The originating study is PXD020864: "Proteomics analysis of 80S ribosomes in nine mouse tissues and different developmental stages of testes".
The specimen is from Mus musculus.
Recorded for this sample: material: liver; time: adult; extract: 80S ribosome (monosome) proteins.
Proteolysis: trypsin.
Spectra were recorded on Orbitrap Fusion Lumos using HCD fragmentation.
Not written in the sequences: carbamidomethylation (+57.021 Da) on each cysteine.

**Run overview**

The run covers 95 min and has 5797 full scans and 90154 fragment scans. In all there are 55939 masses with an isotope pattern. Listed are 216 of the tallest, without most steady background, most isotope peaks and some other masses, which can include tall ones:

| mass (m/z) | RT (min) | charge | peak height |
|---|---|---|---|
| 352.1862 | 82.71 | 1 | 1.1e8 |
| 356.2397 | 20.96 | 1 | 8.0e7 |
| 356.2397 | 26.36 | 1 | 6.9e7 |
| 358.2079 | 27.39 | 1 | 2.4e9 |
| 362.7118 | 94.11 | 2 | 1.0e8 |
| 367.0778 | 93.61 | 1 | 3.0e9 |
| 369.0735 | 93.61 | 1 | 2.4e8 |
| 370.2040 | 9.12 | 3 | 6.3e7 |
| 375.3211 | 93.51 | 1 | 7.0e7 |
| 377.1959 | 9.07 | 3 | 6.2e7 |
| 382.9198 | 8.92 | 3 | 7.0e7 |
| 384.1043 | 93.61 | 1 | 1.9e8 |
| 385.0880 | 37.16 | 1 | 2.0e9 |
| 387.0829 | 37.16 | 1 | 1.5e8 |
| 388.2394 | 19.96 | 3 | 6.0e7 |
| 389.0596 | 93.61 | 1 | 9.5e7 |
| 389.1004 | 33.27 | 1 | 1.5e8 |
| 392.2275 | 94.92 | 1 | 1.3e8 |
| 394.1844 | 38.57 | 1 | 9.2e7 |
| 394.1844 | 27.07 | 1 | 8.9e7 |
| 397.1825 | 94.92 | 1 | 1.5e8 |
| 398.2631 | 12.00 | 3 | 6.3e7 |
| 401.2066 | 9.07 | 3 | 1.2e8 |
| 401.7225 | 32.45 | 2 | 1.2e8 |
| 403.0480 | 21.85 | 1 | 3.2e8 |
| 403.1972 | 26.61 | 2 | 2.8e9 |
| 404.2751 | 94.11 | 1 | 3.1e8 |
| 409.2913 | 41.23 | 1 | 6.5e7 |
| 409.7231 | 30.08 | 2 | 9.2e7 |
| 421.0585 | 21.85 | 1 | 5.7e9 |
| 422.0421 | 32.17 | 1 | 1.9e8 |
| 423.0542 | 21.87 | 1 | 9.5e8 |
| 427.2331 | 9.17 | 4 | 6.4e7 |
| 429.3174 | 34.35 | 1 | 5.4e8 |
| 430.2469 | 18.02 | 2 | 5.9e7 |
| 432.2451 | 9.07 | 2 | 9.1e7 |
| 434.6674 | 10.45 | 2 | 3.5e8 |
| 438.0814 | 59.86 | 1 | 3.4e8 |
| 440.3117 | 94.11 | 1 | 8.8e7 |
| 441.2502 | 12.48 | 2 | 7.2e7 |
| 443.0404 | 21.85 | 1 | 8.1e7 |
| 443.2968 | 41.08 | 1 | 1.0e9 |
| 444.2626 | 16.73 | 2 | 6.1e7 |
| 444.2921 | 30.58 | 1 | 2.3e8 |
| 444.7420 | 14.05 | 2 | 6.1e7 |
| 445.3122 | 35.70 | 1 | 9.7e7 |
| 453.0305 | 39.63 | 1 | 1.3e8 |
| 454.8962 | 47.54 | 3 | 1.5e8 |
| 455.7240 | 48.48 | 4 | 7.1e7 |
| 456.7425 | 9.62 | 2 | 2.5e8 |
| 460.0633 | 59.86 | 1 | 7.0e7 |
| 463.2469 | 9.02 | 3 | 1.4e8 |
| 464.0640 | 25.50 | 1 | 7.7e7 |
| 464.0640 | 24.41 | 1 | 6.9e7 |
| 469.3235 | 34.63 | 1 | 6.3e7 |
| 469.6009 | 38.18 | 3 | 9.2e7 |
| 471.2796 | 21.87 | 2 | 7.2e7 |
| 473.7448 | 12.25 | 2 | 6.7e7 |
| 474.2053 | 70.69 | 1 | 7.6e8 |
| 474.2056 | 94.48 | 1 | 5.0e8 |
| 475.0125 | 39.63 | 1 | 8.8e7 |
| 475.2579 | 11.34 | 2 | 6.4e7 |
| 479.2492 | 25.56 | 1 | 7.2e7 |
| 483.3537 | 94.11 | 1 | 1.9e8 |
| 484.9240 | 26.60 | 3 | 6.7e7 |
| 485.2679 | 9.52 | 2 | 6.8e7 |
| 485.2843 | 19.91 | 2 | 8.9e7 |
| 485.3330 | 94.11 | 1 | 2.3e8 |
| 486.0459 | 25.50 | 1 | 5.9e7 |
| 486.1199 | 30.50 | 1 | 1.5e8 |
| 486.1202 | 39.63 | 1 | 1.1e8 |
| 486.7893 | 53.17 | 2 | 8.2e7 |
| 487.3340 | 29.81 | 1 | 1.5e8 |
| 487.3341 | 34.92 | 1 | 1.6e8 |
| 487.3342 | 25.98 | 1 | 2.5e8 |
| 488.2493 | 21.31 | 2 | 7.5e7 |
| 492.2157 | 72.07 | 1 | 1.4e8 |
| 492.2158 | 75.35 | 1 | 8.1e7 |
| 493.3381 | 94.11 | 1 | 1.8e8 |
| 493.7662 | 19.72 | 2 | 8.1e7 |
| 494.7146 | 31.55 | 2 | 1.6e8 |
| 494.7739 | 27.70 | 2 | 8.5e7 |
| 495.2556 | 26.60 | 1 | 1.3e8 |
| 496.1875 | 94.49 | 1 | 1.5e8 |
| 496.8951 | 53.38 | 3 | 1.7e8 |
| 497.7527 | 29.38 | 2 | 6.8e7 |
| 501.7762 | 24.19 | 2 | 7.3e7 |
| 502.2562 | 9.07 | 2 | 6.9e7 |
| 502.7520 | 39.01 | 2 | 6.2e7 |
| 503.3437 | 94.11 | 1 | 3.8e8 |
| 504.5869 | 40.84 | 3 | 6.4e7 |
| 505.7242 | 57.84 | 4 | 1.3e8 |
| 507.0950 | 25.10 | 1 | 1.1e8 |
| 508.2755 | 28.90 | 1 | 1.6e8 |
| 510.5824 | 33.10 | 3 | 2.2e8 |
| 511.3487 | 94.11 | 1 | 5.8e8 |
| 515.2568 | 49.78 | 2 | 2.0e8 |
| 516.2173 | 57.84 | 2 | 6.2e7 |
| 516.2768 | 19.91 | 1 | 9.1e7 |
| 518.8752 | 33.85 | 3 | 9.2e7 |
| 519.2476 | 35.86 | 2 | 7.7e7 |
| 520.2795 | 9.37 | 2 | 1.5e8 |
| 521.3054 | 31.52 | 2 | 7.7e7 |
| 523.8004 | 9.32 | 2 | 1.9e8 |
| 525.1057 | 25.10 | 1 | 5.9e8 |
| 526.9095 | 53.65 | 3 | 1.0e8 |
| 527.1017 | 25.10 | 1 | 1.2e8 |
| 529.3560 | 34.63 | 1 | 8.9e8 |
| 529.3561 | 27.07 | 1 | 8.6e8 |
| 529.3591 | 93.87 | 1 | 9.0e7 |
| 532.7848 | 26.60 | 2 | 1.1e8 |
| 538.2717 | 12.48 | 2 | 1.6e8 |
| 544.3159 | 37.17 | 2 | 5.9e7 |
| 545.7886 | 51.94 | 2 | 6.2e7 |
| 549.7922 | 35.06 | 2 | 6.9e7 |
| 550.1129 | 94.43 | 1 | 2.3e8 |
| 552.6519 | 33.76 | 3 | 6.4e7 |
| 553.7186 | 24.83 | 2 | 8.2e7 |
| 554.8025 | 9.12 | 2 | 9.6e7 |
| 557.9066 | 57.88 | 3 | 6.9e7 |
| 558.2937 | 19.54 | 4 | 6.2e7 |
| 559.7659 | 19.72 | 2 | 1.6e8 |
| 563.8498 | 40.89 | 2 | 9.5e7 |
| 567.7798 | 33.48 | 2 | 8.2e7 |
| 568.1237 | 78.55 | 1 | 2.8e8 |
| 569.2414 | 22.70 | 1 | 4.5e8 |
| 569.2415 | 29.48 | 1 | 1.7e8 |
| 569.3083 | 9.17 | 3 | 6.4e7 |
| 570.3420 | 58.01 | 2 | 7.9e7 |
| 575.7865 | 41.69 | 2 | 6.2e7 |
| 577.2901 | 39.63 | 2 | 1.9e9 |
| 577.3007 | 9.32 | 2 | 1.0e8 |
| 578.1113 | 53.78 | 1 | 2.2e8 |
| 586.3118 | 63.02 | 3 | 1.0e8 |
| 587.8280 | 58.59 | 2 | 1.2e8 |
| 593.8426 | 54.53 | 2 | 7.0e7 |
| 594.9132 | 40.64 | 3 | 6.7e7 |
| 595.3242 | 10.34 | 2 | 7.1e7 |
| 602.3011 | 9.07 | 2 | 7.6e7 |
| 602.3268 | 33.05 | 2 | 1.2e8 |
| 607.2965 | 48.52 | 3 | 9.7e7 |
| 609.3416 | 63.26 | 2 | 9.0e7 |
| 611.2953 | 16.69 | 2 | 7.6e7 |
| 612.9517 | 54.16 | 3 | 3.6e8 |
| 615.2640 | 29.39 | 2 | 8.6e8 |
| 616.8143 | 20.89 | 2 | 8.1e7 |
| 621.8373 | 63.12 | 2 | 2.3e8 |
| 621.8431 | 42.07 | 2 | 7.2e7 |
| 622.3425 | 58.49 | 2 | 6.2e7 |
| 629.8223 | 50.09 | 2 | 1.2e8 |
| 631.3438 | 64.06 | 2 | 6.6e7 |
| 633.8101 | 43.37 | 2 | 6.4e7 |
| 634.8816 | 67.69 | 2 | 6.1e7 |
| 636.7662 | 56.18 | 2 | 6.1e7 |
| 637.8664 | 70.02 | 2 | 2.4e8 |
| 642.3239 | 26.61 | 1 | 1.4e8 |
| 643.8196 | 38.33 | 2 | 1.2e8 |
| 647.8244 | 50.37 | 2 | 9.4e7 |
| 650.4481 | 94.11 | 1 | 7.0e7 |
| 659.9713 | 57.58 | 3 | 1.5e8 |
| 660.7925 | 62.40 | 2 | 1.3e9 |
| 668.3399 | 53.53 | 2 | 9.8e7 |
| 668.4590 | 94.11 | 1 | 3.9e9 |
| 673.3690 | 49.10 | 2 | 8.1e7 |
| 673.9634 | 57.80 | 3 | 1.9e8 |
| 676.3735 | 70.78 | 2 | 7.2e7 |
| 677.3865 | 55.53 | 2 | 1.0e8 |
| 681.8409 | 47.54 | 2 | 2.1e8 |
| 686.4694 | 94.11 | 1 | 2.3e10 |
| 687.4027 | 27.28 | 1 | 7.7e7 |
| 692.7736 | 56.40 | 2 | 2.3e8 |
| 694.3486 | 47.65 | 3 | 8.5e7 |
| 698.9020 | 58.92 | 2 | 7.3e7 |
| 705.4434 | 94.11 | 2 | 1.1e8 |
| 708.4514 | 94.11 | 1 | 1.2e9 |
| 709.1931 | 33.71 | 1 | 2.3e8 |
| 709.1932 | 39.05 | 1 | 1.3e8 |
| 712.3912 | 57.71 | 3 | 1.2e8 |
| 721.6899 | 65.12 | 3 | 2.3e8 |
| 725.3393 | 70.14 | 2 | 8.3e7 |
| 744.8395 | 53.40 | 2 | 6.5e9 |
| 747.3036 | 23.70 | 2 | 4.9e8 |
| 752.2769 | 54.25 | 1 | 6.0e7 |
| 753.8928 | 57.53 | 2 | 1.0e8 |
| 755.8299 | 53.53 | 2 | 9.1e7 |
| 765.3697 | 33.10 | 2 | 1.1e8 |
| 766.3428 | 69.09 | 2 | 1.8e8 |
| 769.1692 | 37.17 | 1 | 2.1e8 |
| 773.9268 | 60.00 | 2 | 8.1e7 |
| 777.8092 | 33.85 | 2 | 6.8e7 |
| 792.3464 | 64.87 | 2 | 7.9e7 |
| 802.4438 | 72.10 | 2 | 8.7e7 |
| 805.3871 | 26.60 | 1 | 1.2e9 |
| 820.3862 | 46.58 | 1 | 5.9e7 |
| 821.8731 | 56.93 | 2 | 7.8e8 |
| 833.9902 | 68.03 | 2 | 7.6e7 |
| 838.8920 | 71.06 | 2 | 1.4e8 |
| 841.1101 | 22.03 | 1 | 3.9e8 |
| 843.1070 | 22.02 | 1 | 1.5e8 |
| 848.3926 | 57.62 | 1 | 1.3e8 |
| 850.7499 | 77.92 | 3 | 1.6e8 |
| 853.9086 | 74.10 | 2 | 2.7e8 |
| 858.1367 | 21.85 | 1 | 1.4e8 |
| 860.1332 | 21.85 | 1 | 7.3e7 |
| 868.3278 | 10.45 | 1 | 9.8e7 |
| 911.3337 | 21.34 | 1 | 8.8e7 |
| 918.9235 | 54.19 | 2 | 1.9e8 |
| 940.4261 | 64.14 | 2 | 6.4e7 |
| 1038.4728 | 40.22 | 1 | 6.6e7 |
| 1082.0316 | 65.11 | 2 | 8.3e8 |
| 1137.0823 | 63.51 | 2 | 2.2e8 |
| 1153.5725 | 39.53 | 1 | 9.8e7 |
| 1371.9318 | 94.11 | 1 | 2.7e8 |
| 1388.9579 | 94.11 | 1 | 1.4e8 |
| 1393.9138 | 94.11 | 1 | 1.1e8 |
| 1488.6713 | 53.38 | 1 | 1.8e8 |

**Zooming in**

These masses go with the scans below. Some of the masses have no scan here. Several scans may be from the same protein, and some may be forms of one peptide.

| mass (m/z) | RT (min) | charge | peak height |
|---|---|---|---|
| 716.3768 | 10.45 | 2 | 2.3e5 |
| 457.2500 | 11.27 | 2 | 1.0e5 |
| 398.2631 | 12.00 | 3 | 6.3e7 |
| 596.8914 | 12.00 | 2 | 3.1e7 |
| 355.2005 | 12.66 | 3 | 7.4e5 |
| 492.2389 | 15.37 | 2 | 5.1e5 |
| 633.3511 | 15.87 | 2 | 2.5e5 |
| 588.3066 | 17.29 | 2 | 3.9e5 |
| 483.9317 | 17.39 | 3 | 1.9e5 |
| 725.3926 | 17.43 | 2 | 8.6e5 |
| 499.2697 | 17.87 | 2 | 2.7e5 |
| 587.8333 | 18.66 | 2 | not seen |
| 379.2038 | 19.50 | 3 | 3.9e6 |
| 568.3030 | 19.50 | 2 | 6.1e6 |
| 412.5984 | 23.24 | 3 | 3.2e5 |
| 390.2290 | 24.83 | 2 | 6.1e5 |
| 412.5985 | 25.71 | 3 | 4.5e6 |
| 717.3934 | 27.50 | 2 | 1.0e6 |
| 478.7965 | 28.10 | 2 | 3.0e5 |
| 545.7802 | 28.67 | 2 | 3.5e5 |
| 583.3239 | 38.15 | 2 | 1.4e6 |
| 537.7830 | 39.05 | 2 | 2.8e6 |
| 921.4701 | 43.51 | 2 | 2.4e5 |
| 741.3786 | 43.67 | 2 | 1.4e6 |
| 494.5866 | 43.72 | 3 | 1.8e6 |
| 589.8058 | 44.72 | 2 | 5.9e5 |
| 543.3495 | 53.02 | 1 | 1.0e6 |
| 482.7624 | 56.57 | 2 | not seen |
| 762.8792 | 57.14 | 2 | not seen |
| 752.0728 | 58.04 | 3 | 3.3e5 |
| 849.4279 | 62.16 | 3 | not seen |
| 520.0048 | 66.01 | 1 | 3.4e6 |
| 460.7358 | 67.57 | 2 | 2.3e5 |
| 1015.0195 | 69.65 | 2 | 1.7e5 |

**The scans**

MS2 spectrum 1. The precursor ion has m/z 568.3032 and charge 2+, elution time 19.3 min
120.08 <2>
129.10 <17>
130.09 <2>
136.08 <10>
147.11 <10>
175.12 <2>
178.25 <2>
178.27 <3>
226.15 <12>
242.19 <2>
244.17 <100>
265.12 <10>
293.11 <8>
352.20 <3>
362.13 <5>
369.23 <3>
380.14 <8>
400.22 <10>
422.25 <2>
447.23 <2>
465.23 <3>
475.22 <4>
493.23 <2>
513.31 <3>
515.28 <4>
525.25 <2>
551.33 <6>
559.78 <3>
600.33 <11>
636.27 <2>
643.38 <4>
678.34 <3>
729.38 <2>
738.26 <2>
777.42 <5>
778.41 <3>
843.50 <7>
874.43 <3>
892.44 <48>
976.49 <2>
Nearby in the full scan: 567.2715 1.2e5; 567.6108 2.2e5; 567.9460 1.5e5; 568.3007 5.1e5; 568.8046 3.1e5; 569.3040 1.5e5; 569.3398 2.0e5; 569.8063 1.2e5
Best candidate: YESLKGVDPK (confidence 99%)
Source protein: Large ribosomal subunit protein eL29 (Rpl29, P47915)
Peak annotations:
- 244.17: y2
- 892.44: b8
- 129.10: y1-H2O
- 226.15: y2-H2O
- 400.22: internal-KGVD
- 136.08: Imm-Y
- 265.12: a2
- 147.11: y1
- 380.14: b3
- 293.11: b2
- 843.50: y8
- 777.42: b7
- 362.13: b3-H2O
- 515.28: y5
- 475.22: b4-H2O
- 643.38: y6
- 874.43: b8-H2O
- 465.23: a4
- 678.34: b6
- 559.78: precursor-NH3^2
- 422.25: y8^2
- 242.19: internal-LK
- 130.09: y1-NH3
- 493.23: b4

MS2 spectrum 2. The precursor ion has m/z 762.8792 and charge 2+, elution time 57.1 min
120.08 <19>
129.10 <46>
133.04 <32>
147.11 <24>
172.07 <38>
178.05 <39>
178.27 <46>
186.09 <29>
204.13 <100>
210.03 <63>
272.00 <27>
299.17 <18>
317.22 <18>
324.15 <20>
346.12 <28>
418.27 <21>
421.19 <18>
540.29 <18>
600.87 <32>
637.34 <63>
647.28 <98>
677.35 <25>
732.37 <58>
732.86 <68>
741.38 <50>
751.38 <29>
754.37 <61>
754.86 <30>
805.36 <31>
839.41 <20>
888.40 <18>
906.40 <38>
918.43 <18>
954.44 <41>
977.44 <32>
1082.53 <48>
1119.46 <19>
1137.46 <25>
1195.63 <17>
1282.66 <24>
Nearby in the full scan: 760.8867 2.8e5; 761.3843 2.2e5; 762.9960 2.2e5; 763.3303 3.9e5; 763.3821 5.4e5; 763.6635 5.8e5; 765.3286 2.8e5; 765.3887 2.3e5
Best candidate: (+43.01)-QASLKDYEETIGK (confidence 85%)
Source protein: Alpha-aminoadipic semialdehyde dehydrogenase (Aldh7a1, Q9DBF1)
Peak annotations:
- 204.13: y2
- 754.37: precursor-NH3^2
- 1082.53: y9
- 129.10: y1-H2O
- 954.44: y8
- 172.07: b1
- 677.35: y12^2
- 1282.66: y11
- 147.11: y1
- 418.27: y4
- 839.41: y7
- 317.22: y3
- 1195.63: y10

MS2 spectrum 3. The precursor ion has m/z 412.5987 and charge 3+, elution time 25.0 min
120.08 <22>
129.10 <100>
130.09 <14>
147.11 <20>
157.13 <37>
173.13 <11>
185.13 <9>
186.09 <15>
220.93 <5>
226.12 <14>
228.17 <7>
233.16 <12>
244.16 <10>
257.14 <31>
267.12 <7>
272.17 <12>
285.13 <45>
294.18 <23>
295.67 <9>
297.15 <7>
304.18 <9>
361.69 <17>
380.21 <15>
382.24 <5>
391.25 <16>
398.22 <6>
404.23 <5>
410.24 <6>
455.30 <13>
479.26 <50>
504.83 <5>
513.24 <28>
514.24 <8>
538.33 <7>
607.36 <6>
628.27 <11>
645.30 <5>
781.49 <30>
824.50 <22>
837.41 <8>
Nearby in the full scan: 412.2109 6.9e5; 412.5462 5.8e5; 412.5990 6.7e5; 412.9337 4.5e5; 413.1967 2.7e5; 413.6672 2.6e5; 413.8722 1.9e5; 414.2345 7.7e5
Best candidate: (+43.01)-ALVKPQAIKPK (confidence 25%); ALVK(+43.01)PQAIKPK (confidence 10%)
The doubt is over which residue is modified.
Source protein: Large ribosomal subunit protein eL29 (Rpl29, P47915), if the peptide is right
Peak annotations, taking the likeliest candidate:
- 129.10: y1-H2O
- 781.49: y7
- 147.11: y1
- 391.25: y7^2
- 130.09: y1-NH3
- 455.30: b4
- 244.16: y2
- 504.83: y9^2

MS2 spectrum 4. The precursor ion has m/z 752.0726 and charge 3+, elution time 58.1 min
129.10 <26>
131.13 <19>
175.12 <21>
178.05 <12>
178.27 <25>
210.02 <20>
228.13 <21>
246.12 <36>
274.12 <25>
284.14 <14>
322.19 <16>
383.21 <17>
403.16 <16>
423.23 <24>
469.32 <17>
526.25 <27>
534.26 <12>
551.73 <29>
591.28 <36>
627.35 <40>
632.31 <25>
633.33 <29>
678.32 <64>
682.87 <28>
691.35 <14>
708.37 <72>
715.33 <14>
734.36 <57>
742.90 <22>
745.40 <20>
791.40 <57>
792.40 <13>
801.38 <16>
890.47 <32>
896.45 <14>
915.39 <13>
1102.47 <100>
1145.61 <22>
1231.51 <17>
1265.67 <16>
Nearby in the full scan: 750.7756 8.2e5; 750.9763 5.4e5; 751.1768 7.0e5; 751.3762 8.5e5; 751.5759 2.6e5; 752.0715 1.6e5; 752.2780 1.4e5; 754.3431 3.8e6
Best candidate: VQEVLKEPDGGLVVLSGGGTSGR (confidence 90%)
Source protein: Glucokinase regulatory protein (Gckr, Q91X44)
Peak annotations:
- 678.32: y8
- 791.40: y9
- 591.28: y7
- 890.47: y10
- 682.87: b13^2
- 175.12: y1
- 228.13: b2
- 1265.67: b12
- 534.26: y6

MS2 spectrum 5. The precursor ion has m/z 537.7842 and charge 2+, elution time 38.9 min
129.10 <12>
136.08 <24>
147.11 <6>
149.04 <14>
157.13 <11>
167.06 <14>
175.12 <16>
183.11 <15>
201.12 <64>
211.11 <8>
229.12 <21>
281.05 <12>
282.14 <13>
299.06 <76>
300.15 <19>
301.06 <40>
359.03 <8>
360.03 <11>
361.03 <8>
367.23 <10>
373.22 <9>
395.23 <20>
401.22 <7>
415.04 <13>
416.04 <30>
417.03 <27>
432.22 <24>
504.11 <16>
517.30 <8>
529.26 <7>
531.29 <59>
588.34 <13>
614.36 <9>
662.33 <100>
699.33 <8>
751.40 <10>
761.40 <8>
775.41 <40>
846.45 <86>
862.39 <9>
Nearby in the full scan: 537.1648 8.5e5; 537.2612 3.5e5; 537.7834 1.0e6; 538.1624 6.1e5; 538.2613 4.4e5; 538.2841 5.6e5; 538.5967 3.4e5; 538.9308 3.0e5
Best candidate: EVALMVQER (confidence 99%)
Source protein: Alpha-aminoadipic semialdehyde dehydrogenase (Aldh7a1, Q9DBF1)
Peak annotations:
- 662.33: y5
- 846.45: y7
- 201.12: a2
- 531.29: y4
- 775.41: y6
- 432.22: y3
- 229.12: b2
- 395.23: b4-H2O
- 300.15: b3
- 175.12: y1
- 282.14: b3-H2O
- 211.11: b2-H2O

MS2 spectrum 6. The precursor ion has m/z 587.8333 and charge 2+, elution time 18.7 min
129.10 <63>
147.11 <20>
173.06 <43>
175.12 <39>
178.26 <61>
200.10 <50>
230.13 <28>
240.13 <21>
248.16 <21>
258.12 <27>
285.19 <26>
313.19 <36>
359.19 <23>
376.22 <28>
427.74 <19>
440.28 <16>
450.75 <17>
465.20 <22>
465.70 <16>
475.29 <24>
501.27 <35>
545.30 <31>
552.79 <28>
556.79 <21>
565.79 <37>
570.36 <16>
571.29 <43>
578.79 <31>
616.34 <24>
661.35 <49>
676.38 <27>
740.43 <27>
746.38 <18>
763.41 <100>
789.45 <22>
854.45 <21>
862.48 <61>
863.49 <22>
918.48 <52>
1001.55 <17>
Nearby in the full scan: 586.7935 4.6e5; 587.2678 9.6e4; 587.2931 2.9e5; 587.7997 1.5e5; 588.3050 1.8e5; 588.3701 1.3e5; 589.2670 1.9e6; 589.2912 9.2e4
Best candidate: GAALVSAVACKK (confidence 99%)
Source protein: Hexokinase-4 (Gck, P52792)
Peak annotations:
- 763.41: y7
- 129.10: y1-H2O
- 862.48: y8
- 200.10: b3
- 313.19: b4
- 740.43: b9
- 676.38: y6
- 285.19: a4
- 147.11: y1
- 746.38: y7-NH3
Likely interfering peptide: AWEKADINTK, 2+, precursor 588.31. Ions: y2 248.16, b2 258.12, y4 475.29, y6 661.35, y7 789.45, y8 918.48

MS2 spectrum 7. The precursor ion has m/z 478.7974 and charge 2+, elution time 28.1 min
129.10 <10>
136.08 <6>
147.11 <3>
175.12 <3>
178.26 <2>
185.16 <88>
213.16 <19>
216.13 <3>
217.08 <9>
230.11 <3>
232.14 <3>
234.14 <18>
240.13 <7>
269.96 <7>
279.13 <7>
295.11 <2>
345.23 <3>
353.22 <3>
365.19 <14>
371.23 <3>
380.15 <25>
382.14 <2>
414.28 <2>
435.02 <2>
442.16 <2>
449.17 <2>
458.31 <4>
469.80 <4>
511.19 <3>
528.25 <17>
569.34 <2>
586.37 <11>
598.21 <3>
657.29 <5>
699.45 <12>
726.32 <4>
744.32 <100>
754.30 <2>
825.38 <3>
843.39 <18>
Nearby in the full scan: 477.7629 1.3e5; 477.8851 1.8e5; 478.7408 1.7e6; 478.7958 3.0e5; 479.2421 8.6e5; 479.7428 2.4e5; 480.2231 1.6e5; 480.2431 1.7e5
Best candidate: EKIQLLGR (confidence 90%)
Source protein: Alpha-aminoadipic semialdehyde dehydrogenase (Aldh7a1, Q9DBF1)
Peak annotations:
- 699.45: y6
- 586.37: y5
- 240.13: b2-H2O
- 458.31: y4
- 175.12: y1
- 232.14: y2
- 345.23: y3
- 353.22: b3-H2O
- 371.23: b3
- 569.34: y5-NH3
- 414.28: y7^2
Likely interfering peptide: LVSEYMSK, 2+, precursor 478.74. Ions: y1 147.11, b2 213.16, y2 234.14, y3 365.19, y4 528.25, y5 657.29, y6 744.32, y7 843.39

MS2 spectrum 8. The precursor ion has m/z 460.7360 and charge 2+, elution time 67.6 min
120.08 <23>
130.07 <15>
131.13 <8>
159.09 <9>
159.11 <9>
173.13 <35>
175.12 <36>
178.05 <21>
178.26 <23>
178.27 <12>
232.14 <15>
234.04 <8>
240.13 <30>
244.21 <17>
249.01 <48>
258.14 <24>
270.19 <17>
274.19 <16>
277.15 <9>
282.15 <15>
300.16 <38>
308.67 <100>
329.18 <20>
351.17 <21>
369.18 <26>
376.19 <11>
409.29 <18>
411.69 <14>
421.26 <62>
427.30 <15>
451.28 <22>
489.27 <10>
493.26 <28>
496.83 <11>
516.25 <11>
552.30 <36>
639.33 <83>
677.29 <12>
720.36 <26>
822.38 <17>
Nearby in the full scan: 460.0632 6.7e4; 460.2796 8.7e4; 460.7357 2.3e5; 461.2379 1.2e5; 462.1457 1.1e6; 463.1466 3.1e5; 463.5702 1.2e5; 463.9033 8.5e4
Best candidate: (-17.03)-QAVSMFVR (confidence 99%)
Source protein: Alpha-aminoadipic semialdehyde dehydrogenase (Aldh7a1, Q9DBF1)
Peak annotations:
- 639.33: y5
- 421.26: y3
- 552.30: y4
- 175.12: y1
- 240.13: internal-AVS-H2O
- 369.18: b4
- 258.14: internal-AVS
- 120.08: Imm-F
- 351.17: b4-H2O
- 274.19: y2
- 282.15: b3

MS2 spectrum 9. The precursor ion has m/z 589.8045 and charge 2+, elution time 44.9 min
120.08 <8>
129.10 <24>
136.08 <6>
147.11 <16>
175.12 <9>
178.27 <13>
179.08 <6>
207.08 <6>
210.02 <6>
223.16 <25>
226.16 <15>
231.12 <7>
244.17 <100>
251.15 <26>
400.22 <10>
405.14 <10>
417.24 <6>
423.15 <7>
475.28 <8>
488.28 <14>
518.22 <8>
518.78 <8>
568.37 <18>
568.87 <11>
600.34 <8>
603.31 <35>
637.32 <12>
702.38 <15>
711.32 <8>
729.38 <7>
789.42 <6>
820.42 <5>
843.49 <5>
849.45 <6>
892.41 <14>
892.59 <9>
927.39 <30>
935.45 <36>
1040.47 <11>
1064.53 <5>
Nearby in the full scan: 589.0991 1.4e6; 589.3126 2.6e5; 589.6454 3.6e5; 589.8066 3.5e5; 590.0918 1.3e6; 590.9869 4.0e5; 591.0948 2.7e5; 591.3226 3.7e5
Relative to scan 1, this peptide measures about 43.00 Da heavier. Shared peaks include that scan's y1, y2 and y8. Shifted by that mass: that scan's b3 to 423.15, b7 to 820.42, b8 to 935.45.
Best candidate: (+43.01)-YESLKGVDPK (confidence 90%)
Source protein: Large ribosomal subunit protein eL29 (Rpl29, P47915)
Peak annotations:
- 244.17: y2
- 935.45: b8
- 129.10: y1-H2O
- 147.11: y1
- 226.16: y2-H2O
- 405.14: b3-H2O
- 400.22: internal-KGVD
- 518.22: b4-H2O
- 423.15: b3
- 207.08: b1
- 179.08: a1
- 136.08: Imm-Y
- 843.49: y8
- 820.42: b7

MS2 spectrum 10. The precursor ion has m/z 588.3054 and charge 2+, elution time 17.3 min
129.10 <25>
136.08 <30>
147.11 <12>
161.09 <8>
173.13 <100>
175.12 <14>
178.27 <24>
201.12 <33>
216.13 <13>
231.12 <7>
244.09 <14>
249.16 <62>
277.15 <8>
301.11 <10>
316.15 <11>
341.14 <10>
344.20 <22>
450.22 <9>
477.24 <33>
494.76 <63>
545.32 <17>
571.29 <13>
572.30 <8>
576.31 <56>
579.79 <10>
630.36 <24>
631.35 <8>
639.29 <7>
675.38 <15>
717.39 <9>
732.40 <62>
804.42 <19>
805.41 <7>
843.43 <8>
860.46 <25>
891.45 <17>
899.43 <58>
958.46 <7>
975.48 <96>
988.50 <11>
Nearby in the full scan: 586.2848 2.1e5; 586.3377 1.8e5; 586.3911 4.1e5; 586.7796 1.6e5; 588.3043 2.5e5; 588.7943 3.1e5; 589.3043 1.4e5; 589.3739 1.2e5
Best candidate: TVDQGVVSSQR (confidence 99%)
Source protein: Glucokinase regulatory protein (Gckr, Q91X44)
Peak annotations:
- 173.13: a2
- 975.48: y9
- 732.40: y7
- 576.31: y5
- 477.24: y4
- 201.12: b2
- 860.46: y8
- 675.38: y6
- 244.09: internal-DQ
- 175.12: y1
- 316.15: b3
- 301.11: internal-DQG
- 579.79: precursor-NH3^2
- 843.43: y8-NH3
- 958.46: y9-NH3

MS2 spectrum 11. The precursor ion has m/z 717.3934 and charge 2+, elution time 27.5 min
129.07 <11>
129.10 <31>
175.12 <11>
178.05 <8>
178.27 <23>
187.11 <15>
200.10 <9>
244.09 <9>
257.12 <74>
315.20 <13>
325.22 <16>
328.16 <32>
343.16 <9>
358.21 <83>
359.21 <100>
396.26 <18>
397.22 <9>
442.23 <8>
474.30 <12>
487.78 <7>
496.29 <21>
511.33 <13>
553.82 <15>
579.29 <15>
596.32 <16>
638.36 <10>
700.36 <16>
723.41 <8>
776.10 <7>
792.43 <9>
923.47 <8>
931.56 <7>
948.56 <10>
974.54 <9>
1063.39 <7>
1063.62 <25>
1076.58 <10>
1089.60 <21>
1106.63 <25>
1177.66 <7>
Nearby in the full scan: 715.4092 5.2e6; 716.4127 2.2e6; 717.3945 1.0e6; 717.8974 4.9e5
Best candidate: GAQAPK(+43.01)GAQAPVKAP (confidence 85%)
Source protein: Large ribosomal subunit protein eL29 (Rpl29, P47915)
Peak annotations:
- 257.12: b3
- 328.16: b4
- 1106.63: y11
- 1089.60: y11-NH3
- 396.26: y4-H2O
- 325.22: internal-PVK
- 596.32: b6
- 553.82: y11^2
- 187.11: y2
- 579.29: b6-NH3
- 511.33: y5
- 315.20: y3
- 129.07: b2
- 397.22: internal-APK(+43.01)G
- 923.47: b10
- 1177.66: y12

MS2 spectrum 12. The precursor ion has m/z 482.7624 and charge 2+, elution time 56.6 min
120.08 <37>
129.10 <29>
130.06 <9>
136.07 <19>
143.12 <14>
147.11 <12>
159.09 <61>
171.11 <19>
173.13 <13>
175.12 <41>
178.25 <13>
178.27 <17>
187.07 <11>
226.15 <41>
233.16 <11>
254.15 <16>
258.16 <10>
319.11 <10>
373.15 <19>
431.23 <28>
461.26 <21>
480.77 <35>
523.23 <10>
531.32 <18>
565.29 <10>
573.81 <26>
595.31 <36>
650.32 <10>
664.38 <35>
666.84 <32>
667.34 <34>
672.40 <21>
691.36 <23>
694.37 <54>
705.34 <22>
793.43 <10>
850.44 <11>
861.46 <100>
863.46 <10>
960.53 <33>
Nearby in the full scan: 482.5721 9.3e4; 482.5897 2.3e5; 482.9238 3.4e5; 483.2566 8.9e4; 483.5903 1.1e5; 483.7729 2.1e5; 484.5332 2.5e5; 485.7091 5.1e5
Best candidate: no reliable match

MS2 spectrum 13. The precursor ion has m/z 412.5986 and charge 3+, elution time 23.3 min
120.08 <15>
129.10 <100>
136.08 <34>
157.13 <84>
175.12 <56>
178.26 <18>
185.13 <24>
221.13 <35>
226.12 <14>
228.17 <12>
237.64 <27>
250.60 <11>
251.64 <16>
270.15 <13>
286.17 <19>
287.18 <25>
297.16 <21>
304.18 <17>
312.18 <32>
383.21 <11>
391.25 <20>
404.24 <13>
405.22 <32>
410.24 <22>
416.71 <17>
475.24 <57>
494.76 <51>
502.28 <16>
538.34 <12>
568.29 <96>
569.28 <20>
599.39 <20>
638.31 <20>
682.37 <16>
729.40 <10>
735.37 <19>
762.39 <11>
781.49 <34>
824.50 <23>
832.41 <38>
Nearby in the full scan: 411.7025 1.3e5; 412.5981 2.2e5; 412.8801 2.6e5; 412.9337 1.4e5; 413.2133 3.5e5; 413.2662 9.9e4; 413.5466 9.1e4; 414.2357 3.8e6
Best candidate: ALVKPQAIK(+43.01)PK (confidence 15%); ALVKPQAIKPK(+43.01) (confidence 15%); ALVK(+43.01)PQAIKPK (confidence 5%)
The doubt is over which residue is modified.
Source protein: Large ribosomal subunit protein eL29 (Rpl29, P47915), if the peptide is right
Peak annotations, taking the likeliest candidate:
- 129.10: y1-H2O
- 157.13: a2
- 185.13: b2
- 824.50: y7
- 599.39: y5
- 404.24: y7-NH3^2

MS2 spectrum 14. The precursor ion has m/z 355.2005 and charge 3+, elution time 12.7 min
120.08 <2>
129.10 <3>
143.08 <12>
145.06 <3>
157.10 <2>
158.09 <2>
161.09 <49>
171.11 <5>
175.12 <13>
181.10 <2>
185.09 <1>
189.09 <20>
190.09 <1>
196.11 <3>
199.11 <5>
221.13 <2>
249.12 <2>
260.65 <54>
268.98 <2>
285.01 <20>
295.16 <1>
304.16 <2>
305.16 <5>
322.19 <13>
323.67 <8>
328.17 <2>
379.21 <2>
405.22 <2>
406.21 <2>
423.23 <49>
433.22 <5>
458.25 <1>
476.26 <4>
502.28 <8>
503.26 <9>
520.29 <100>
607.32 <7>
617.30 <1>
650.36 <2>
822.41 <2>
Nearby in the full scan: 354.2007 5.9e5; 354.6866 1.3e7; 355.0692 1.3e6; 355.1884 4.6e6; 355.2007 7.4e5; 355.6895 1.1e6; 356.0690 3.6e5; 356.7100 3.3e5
Best candidate: KIGDAFREK (confidence 90%)
Source protein: Alpha-aminoadipic semialdehyde dehydrogenase (Aldh7a1, Q9DBF1)
Peak annotations:
- 199.11: b4-NH3^2
- 129.10: y1-H2O
- 822.41: y7
- 650.36: y5
- 120.08: Imm-F

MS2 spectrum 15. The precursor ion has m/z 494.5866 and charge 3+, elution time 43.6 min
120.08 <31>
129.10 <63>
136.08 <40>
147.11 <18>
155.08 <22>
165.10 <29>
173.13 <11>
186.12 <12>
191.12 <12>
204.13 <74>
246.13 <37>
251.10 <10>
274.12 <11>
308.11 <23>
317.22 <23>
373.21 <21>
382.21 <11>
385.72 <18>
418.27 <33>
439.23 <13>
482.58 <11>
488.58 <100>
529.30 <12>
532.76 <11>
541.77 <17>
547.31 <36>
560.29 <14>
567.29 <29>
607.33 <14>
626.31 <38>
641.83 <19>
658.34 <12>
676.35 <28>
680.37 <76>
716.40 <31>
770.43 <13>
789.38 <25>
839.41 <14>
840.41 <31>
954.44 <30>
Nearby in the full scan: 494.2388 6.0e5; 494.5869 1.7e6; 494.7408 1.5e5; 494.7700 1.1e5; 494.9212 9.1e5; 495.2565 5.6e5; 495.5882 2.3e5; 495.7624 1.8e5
Against scan 2, the neutral mass is about 43.01 Da lighter. The peaks in common include that scan's y1, y2, y3, y4, y7 and y8.
Best candidate: QASLKDYEETIGK (confidence 99%)
Source protein: Alpha-aminoadipic semialdehyde dehydrogenase (Aldh7a1, Q9DBF1)
Peak annotations:
- 488.58: precursor-H2O^3
- 204.13: y2
- 129.10: y1-H2O
- 136.08: Imm-Y
- 626.31: b6-NH3
- 547.31: y5
- 418.27: y4
- 954.44: y8
- 676.35: y6
- 789.38: b7-NH3
- 317.22: y3
- 641.83: y11^2
- 147.11: y1
- 541.77: y9^2
- 839.41: y7
- 186.12: y2-H2O
- 658.34: y6-H2O
- 529.30: y5-H2O
- 382.21: b4-H2O
- 532.76: y9-H2O^2
Likely interfering peptide: FCLQYTR, 2+, precursor 494.24. Ions: b2 308.11, y3 439.23, y4 567.29, y5 680.37, y6 840.41

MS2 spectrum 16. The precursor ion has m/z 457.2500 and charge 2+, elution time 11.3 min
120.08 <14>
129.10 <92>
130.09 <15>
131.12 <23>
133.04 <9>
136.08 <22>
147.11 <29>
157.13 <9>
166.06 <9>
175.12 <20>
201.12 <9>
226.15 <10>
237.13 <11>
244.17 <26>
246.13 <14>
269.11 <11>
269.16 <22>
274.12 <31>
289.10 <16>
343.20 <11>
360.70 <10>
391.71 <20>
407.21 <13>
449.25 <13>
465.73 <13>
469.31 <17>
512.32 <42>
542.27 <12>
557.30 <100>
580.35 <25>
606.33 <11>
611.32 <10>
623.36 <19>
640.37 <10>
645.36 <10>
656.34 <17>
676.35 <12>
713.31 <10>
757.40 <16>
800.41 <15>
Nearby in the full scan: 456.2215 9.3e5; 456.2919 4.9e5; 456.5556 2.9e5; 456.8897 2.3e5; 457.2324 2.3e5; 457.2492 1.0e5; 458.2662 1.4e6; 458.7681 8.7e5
Best candidate: LCQPK(+43.01)PK (confidence 85%)
Source protein: Large ribosomal subunit protein eL29 (Rpl29, P47915)
Peak annotations:
- 129.10: y1-H2O
- 512.32: y4
- 274.12: b2
- 147.11: y1
- 244.17: y2
- 623.36: y5-NH3
- 800.41: y6
- 130.09: y1-NH3
- 246.13: a2
- 226.15: y2-H2O
- 640.37: y5
- 133.04: Imm-C(cam)

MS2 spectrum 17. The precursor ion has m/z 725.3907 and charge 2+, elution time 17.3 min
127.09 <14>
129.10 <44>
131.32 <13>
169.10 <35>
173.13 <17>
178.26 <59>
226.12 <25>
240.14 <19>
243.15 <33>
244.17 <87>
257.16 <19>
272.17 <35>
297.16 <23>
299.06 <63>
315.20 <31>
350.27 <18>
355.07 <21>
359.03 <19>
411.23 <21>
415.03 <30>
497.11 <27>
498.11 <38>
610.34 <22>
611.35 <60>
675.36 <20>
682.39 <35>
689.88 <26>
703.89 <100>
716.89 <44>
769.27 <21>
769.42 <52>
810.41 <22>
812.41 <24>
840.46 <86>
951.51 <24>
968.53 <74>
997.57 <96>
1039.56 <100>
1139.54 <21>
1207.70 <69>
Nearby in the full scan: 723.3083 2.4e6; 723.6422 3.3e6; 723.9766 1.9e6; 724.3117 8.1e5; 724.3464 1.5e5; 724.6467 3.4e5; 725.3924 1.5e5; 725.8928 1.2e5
Best candidate: APAK(+43.01)AQASAPAQAPK (confidence 90%)
Source protein: Large ribosomal subunit protein eL29 (Rpl29, P47915)
Peak annotations:
- 1039.56: y11
- 244.17: y2
- 840.46: y9
- 968.53: y10
- 611.35: y6
- 769.42: y8
- 716.89: precursor-NH3^2
- 129.10: y1-H2O
- 169.10: b2
- 682.39: y7
- 243.15: internal-AK(+43.01)
- 315.20: y3
- 689.88: y14^2
- 951.51: y10-NH3
- 297.16: internal-PAQ
- 610.34: b6
- 411.23: b4
- 240.14: b3

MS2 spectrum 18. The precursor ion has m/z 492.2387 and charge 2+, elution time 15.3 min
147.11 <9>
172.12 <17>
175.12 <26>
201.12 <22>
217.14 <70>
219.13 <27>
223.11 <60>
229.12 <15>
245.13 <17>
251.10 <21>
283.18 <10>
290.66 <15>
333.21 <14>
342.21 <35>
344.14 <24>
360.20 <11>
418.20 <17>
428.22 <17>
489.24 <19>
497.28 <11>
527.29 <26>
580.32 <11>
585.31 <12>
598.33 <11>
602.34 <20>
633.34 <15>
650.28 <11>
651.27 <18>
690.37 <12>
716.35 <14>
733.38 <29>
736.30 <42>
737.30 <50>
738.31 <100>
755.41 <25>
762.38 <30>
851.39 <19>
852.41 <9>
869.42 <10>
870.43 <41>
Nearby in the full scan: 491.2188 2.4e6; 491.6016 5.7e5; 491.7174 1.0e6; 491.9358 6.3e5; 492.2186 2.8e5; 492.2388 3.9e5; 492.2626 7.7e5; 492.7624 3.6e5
Best candidate: SYMAK(+43.01)GQR (confidence 85%)
Source protein: Large ribosomal subunit protein eL29 (Rpl29, P47915)
Peak annotations:
- 223.11: a2
- 733.38: y6
- 175.12: y1
- 251.10: b2
- 602.34: y5
- 428.22: internal-AK(+43.01)GQ
- 716.35: y6-NH3
- 585.31: y5-NH3
- 360.20: y3

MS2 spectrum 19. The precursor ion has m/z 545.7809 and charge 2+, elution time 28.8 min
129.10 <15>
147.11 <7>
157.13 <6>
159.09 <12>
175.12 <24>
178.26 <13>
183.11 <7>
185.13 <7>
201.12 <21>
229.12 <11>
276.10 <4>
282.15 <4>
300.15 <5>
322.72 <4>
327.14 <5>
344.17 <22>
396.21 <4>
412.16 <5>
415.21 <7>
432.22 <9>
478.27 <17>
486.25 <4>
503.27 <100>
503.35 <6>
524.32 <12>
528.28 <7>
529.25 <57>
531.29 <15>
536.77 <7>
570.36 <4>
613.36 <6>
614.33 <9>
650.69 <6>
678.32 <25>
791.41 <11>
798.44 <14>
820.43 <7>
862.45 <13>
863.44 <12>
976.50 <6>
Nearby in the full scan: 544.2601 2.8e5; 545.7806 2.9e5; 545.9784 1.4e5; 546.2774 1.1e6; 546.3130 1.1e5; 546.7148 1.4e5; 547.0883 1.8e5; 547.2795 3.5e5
Against scan 5, this peptide measures about 15.99 Da heavier. The peaks in common include that scan's b2, b3, y1, y3 and y4. Moved by the same mass: scan 5's y5 to 678.32, y6 to 791.41, y7 to 862.45.
Best candidate: EVALM(+15.99)VQER (confidence 99%)
Source protein: Alpha-aminoadipic semialdehyde dehydrogenase (Aldh7a1, Q9DBF1)
Peak annotations:
- 678.32: y5
- 175.12: y1
- 201.12: a2
- 531.29: y4
- 798.44: y7-CH4SO
- 862.45: y7
- 791.41: y6
- 229.12: b2
- 432.22: y3
- 614.33: y5-CH4SO
- 536.77: precursor-H2O^2
- 300.15: b3
- 396.21: y6^2
- 282.15: b3-H2O

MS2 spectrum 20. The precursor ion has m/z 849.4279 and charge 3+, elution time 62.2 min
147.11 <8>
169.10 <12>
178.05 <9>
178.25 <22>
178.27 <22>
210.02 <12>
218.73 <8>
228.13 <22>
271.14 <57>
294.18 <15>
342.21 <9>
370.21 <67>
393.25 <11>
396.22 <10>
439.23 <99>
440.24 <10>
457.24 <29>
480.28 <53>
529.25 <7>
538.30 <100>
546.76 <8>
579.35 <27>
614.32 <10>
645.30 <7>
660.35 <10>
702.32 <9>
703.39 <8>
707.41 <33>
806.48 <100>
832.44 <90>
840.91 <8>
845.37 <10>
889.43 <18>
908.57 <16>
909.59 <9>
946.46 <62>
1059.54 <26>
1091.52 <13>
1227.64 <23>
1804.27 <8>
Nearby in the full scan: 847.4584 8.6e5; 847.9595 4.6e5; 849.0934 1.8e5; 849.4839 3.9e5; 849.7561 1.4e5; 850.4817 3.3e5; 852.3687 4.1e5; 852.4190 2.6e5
Best candidate: MQEKQEAFVLNPAIGPEGLSGSSR with an M+1 precursor (confidence 90%)
Source protein: Glucokinase regulatory protein (Gckr, Q91X44)
Peak annotations:
- 946.46: y10
- 1059.54: y11
- 1227.64: y13
- 889.43: y9
- 1091.52: b9
- 614.32: y13^2
- 645.30: b5

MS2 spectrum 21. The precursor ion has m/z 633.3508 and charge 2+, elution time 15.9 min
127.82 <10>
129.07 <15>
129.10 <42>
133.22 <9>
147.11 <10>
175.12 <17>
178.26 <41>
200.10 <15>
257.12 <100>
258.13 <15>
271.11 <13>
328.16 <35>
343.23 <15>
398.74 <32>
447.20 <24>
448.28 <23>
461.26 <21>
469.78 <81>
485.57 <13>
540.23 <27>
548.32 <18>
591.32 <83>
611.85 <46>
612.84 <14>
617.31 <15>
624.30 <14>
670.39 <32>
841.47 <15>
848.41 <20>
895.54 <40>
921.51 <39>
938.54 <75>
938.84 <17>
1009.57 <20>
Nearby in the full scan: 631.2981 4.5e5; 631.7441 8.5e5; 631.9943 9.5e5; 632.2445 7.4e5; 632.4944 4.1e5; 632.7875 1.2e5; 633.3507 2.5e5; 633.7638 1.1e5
Compared with scan 11, this peptide measures about 168.09 Da lighter. Recurring here: that scan's b2, b3 and b4. Shifted by that mass, divided by the ion's charge: scan 11's y3 to 147.11 (y1 here), y5 to 343.23 (y3 here), y11 to 938.54 (y9 here), y11^2 to 469.78 (y9^2 here), y12 to 1009.57 (y10 here).
Best candidate: GAQAPK(+43.01)GAQAPVK (confidence 90%)
Source protein: Large ribosomal subunit protein eL29 (Rpl29, P47915)
Peak annotations:
- 257.12: b3
- 469.78: y9^2
- 938.54: y9
- 129.10: y1-H2O
- 921.51: y9-NH3
- 328.16: b4
- 670.39: y7
- 461.26: y9-NH3^2
- 1009.57: y10
- 343.23: y3
- 200.10: internal-AQ
- 129.07: b2
- 147.11: y1

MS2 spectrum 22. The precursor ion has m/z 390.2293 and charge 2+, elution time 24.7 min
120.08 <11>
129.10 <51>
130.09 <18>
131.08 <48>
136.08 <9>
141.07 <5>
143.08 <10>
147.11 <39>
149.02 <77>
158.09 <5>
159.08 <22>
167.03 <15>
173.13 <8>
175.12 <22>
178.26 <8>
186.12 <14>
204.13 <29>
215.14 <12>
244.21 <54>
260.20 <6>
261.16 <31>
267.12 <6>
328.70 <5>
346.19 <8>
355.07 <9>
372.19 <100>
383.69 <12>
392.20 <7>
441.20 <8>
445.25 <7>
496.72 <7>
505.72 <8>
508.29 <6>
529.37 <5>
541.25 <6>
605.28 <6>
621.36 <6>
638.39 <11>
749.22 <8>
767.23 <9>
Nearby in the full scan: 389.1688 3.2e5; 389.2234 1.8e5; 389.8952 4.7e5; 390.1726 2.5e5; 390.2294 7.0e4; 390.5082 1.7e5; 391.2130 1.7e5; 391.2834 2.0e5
Best candidate: unidentified

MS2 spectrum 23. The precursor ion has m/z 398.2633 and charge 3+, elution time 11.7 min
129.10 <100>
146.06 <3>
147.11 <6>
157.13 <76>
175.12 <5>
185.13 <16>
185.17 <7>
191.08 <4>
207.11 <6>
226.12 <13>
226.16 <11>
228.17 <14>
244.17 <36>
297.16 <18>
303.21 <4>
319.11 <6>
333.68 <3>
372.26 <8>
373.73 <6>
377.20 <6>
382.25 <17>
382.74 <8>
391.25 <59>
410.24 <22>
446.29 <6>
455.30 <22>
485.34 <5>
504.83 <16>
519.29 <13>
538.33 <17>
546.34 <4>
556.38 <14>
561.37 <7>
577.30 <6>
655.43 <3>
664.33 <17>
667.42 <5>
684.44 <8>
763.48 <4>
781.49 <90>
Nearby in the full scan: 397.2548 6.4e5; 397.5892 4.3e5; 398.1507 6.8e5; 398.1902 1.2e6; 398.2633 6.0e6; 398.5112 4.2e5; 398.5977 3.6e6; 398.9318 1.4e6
Best candidate: ALVKPQAIKPK (confidence 99%)
Source protein: Large ribosomal subunit protein eL29 (Rpl29, P47915)
Peak annotations:
- 129.10: y1-H2O
- 781.49: y7
- 157.13: a2
- 391.25: y7^2
- 244.17: y2
- 455.30: y8^2
- 410.24: internal-PQAI
- 297.16: internal-PQA
- 538.33: internal-PQAIK
- 185.13: b2
- 504.83: y9^2
- 556.38: y5
- 228.17: internal-VK
- 226.12: internal-PQ
- 226.16: y2-H2O
- 372.26: y3
- 684.44: y6
- 561.37: y10^2
- 147.11: y1
- 667.42: y6-NH3
- 485.34: y4

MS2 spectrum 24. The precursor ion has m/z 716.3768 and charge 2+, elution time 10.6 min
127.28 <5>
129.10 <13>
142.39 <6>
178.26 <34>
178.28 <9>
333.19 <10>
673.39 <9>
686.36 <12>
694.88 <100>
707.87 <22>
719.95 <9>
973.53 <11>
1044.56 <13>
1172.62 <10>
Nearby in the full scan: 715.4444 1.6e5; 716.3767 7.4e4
Best candidate: KMQANNAK(+43.01)AVSAR (confidence 30%)
Source protein: Large ribosomal subunit protein eL29 (Rpl29, P47915), if the peptide is right
Peak annotations:
- 707.87: precursor-NH3^2
- 1044.56: y10
- 973.53: y9
- 1172.62: y11
- 333.19: y3

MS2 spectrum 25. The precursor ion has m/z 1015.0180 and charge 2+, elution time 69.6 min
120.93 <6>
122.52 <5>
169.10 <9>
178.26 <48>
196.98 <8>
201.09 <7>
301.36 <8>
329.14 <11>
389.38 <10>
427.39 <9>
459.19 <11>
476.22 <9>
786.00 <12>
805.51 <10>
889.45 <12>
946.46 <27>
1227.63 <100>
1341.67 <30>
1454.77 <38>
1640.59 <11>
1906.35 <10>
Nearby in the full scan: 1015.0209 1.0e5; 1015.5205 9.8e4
Best candidate: QEAFVLNPAIGPEGLSGSSR (confidence 90%)
Source protein: Glucokinase regulatory protein (Gckr, Q91X44)
Peak annotations:
- 1227.63: y13
- 1454.77: y15
- 1341.67: y14
- 946.46: y10
- 889.45: y9
- 459.19: b4-NH3
- 329.14: b3
- 169.10: internal-PA
- 476.22: b4
- 201.09: internal-EA

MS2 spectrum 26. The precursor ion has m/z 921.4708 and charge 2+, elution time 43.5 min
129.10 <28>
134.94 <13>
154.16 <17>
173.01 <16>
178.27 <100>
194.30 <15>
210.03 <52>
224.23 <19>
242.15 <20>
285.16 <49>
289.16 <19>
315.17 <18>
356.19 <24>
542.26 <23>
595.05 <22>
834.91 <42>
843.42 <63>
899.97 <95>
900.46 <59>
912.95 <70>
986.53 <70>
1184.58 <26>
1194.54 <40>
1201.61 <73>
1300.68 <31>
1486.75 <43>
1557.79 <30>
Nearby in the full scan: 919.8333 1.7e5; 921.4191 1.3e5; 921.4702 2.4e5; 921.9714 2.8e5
Best candidate: (+43.01)-IQAGEVSQPSREQLEK (confidence 40%)
Source protein: Partner of Y14 and mago (Pym1, Q8CHP5), if the peptide is right
Peak annotations:
- 1201.61: y10
- 912.95: precursor-NH3^2
- 986.53: y8
- 843.42: y15^2
- 285.16: b2
- 1486.75: y13
- 834.91: y15-NH3^2
- 1300.68: y11
- 1557.79: y14
- 129.10: a1
- 1184.58: y10-NH3
- 356.19: b3
- 542.26: b5
- 242.15: internal-QL
- 315.17: internal-VSQ

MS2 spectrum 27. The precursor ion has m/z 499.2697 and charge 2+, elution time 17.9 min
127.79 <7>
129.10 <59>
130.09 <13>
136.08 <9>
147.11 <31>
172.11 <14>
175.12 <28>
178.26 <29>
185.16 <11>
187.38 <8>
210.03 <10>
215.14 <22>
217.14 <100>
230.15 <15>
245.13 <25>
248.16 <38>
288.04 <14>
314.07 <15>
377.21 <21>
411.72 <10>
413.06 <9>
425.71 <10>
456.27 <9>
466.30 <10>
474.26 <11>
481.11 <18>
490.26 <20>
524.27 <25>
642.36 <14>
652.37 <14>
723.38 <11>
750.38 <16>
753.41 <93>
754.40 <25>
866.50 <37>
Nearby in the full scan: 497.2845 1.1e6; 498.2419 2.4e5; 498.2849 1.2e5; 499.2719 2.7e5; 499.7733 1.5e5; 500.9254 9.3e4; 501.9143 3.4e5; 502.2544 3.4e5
Best candidate: MLTKFETK (confidence 99%)
Source protein: Coatomer subunit alpha (Copa, Q8CIE6)
Peak annotations:
- 217.14: a2
- 753.41: y6
- 129.10: y1-H2O
- 248.16: y2
- 866.50: y7
- 147.11: y1
- 245.13: b2
- 524.27: y4
- 215.14: internal-LT
- 490.26: precursor-H2O^2
- 750.38: b6
- 230.15: y2-H2O
- 652.37: y5
- 130.09: y1-NH3
- 456.27: b4-H2O

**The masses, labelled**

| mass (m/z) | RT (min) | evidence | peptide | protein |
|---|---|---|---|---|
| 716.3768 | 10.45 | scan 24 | KMQANNAK(+43.01)AVSAR (only a guess) | Rpl29, if the peptide is right |
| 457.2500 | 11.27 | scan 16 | LCQPK(+43.01)PK | Rpl29 |
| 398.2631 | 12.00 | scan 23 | ALVKPQAIKPK | Rpl29 |
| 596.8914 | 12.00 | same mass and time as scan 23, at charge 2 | ALVKPQAIKPK | Rpl29 |
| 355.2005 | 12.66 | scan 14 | KIGDAFREK | Aldh7a1 |
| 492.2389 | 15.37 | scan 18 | SYMAK(+43.01)GQR | Rpl29 |
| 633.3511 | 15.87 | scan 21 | GAQAPK(+43.01)GAQAPVK | Rpl29 |
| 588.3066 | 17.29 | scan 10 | TVDQGVVSSQR | Gckr |
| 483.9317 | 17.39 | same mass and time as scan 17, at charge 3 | APAK(+43.01)AQASAPAQAPK | Rpl29 |
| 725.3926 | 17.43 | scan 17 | APAK(+43.01)AQASAPAQAPK | Rpl29 |
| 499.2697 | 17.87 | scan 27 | MLTKFETK | Copa |
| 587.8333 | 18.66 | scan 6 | GAALVSAVACKK | Gck |
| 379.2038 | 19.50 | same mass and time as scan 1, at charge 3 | YESLKGVDPK | Rpl29 |
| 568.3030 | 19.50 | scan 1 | YESLKGVDPK | Rpl29 |
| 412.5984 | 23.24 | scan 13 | ALVKPQAIK(+43.01)PK (only a guess) | Rpl29, if the peptide is right |
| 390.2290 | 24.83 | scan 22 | unassigned | - |
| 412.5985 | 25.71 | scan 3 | (+43.01)-ALVKPQAIKPK (only a guess) | Rpl29, if the peptide is right |
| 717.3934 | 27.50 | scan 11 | GAQAPK(+43.01)GAQAPVKAP | Rpl29 |
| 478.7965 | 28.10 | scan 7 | EKIQLLGR | Aldh7a1 |
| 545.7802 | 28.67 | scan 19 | EVALM(+15.99)VQER | Aldh7a1 |
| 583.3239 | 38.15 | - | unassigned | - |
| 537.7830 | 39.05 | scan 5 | EVALMVQER | Aldh7a1 |
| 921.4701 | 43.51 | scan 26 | (+43.01)-IQAGEVSQPSREQLEK (only a guess) | Pym1, if the peptide is right |
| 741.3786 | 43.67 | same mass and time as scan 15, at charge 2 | QASLKDYEETIGK | Aldh7a1 |
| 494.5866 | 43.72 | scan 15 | QASLKDYEETIGK | Aldh7a1 |
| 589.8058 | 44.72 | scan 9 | (+43.01)-YESLKGVDPK | Rpl29 |
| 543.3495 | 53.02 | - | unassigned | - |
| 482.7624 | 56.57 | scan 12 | unassigned | - |
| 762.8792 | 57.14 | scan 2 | (+43.01)-QASLKDYEETIGK | Aldh7a1 |
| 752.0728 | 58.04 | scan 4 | VQEVLKEPDGGLVVLSGGGTSGR | Gckr |
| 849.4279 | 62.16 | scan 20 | MQEKQEAFVLNPAIGPEGLSGSSR with an M+1 precursor | Gckr |
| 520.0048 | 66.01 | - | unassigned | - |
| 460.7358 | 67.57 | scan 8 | (-17.03)-QAVSMFVR | Aldh7a1 |
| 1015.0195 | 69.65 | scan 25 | QEAFVLNPAIGPEGLSGSSR | Gckr |

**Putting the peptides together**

- Scans 1, 9, 11, 16, 17, 18, 21 and 23: 7 peptides of Large ribosomal subunit protein eL29 (Rpl29, P47915). These scans cover residues 29-38, 74-84, 108-122 and 131-160 of its 160 residues. Scans 3, 13 and 24 may belong here too.
- Scans 2, 5, 7, 8, 14, 15 and 19: 5 peptides of Alpha-aminoadipic semialdehyde dehydrogenase (Aldh7a1, Q9DBF1). These scans cover residues 82-94, 116-130, 281-289 and 376-383 of its 539 residues.
- Scans 4, 10, 20 and 25: 4 peptides of Glucokinase regulatory protein (Gckr, Q91X44). These scans cover residues 90-112, 236-259 and 280-290 of its 623 residues.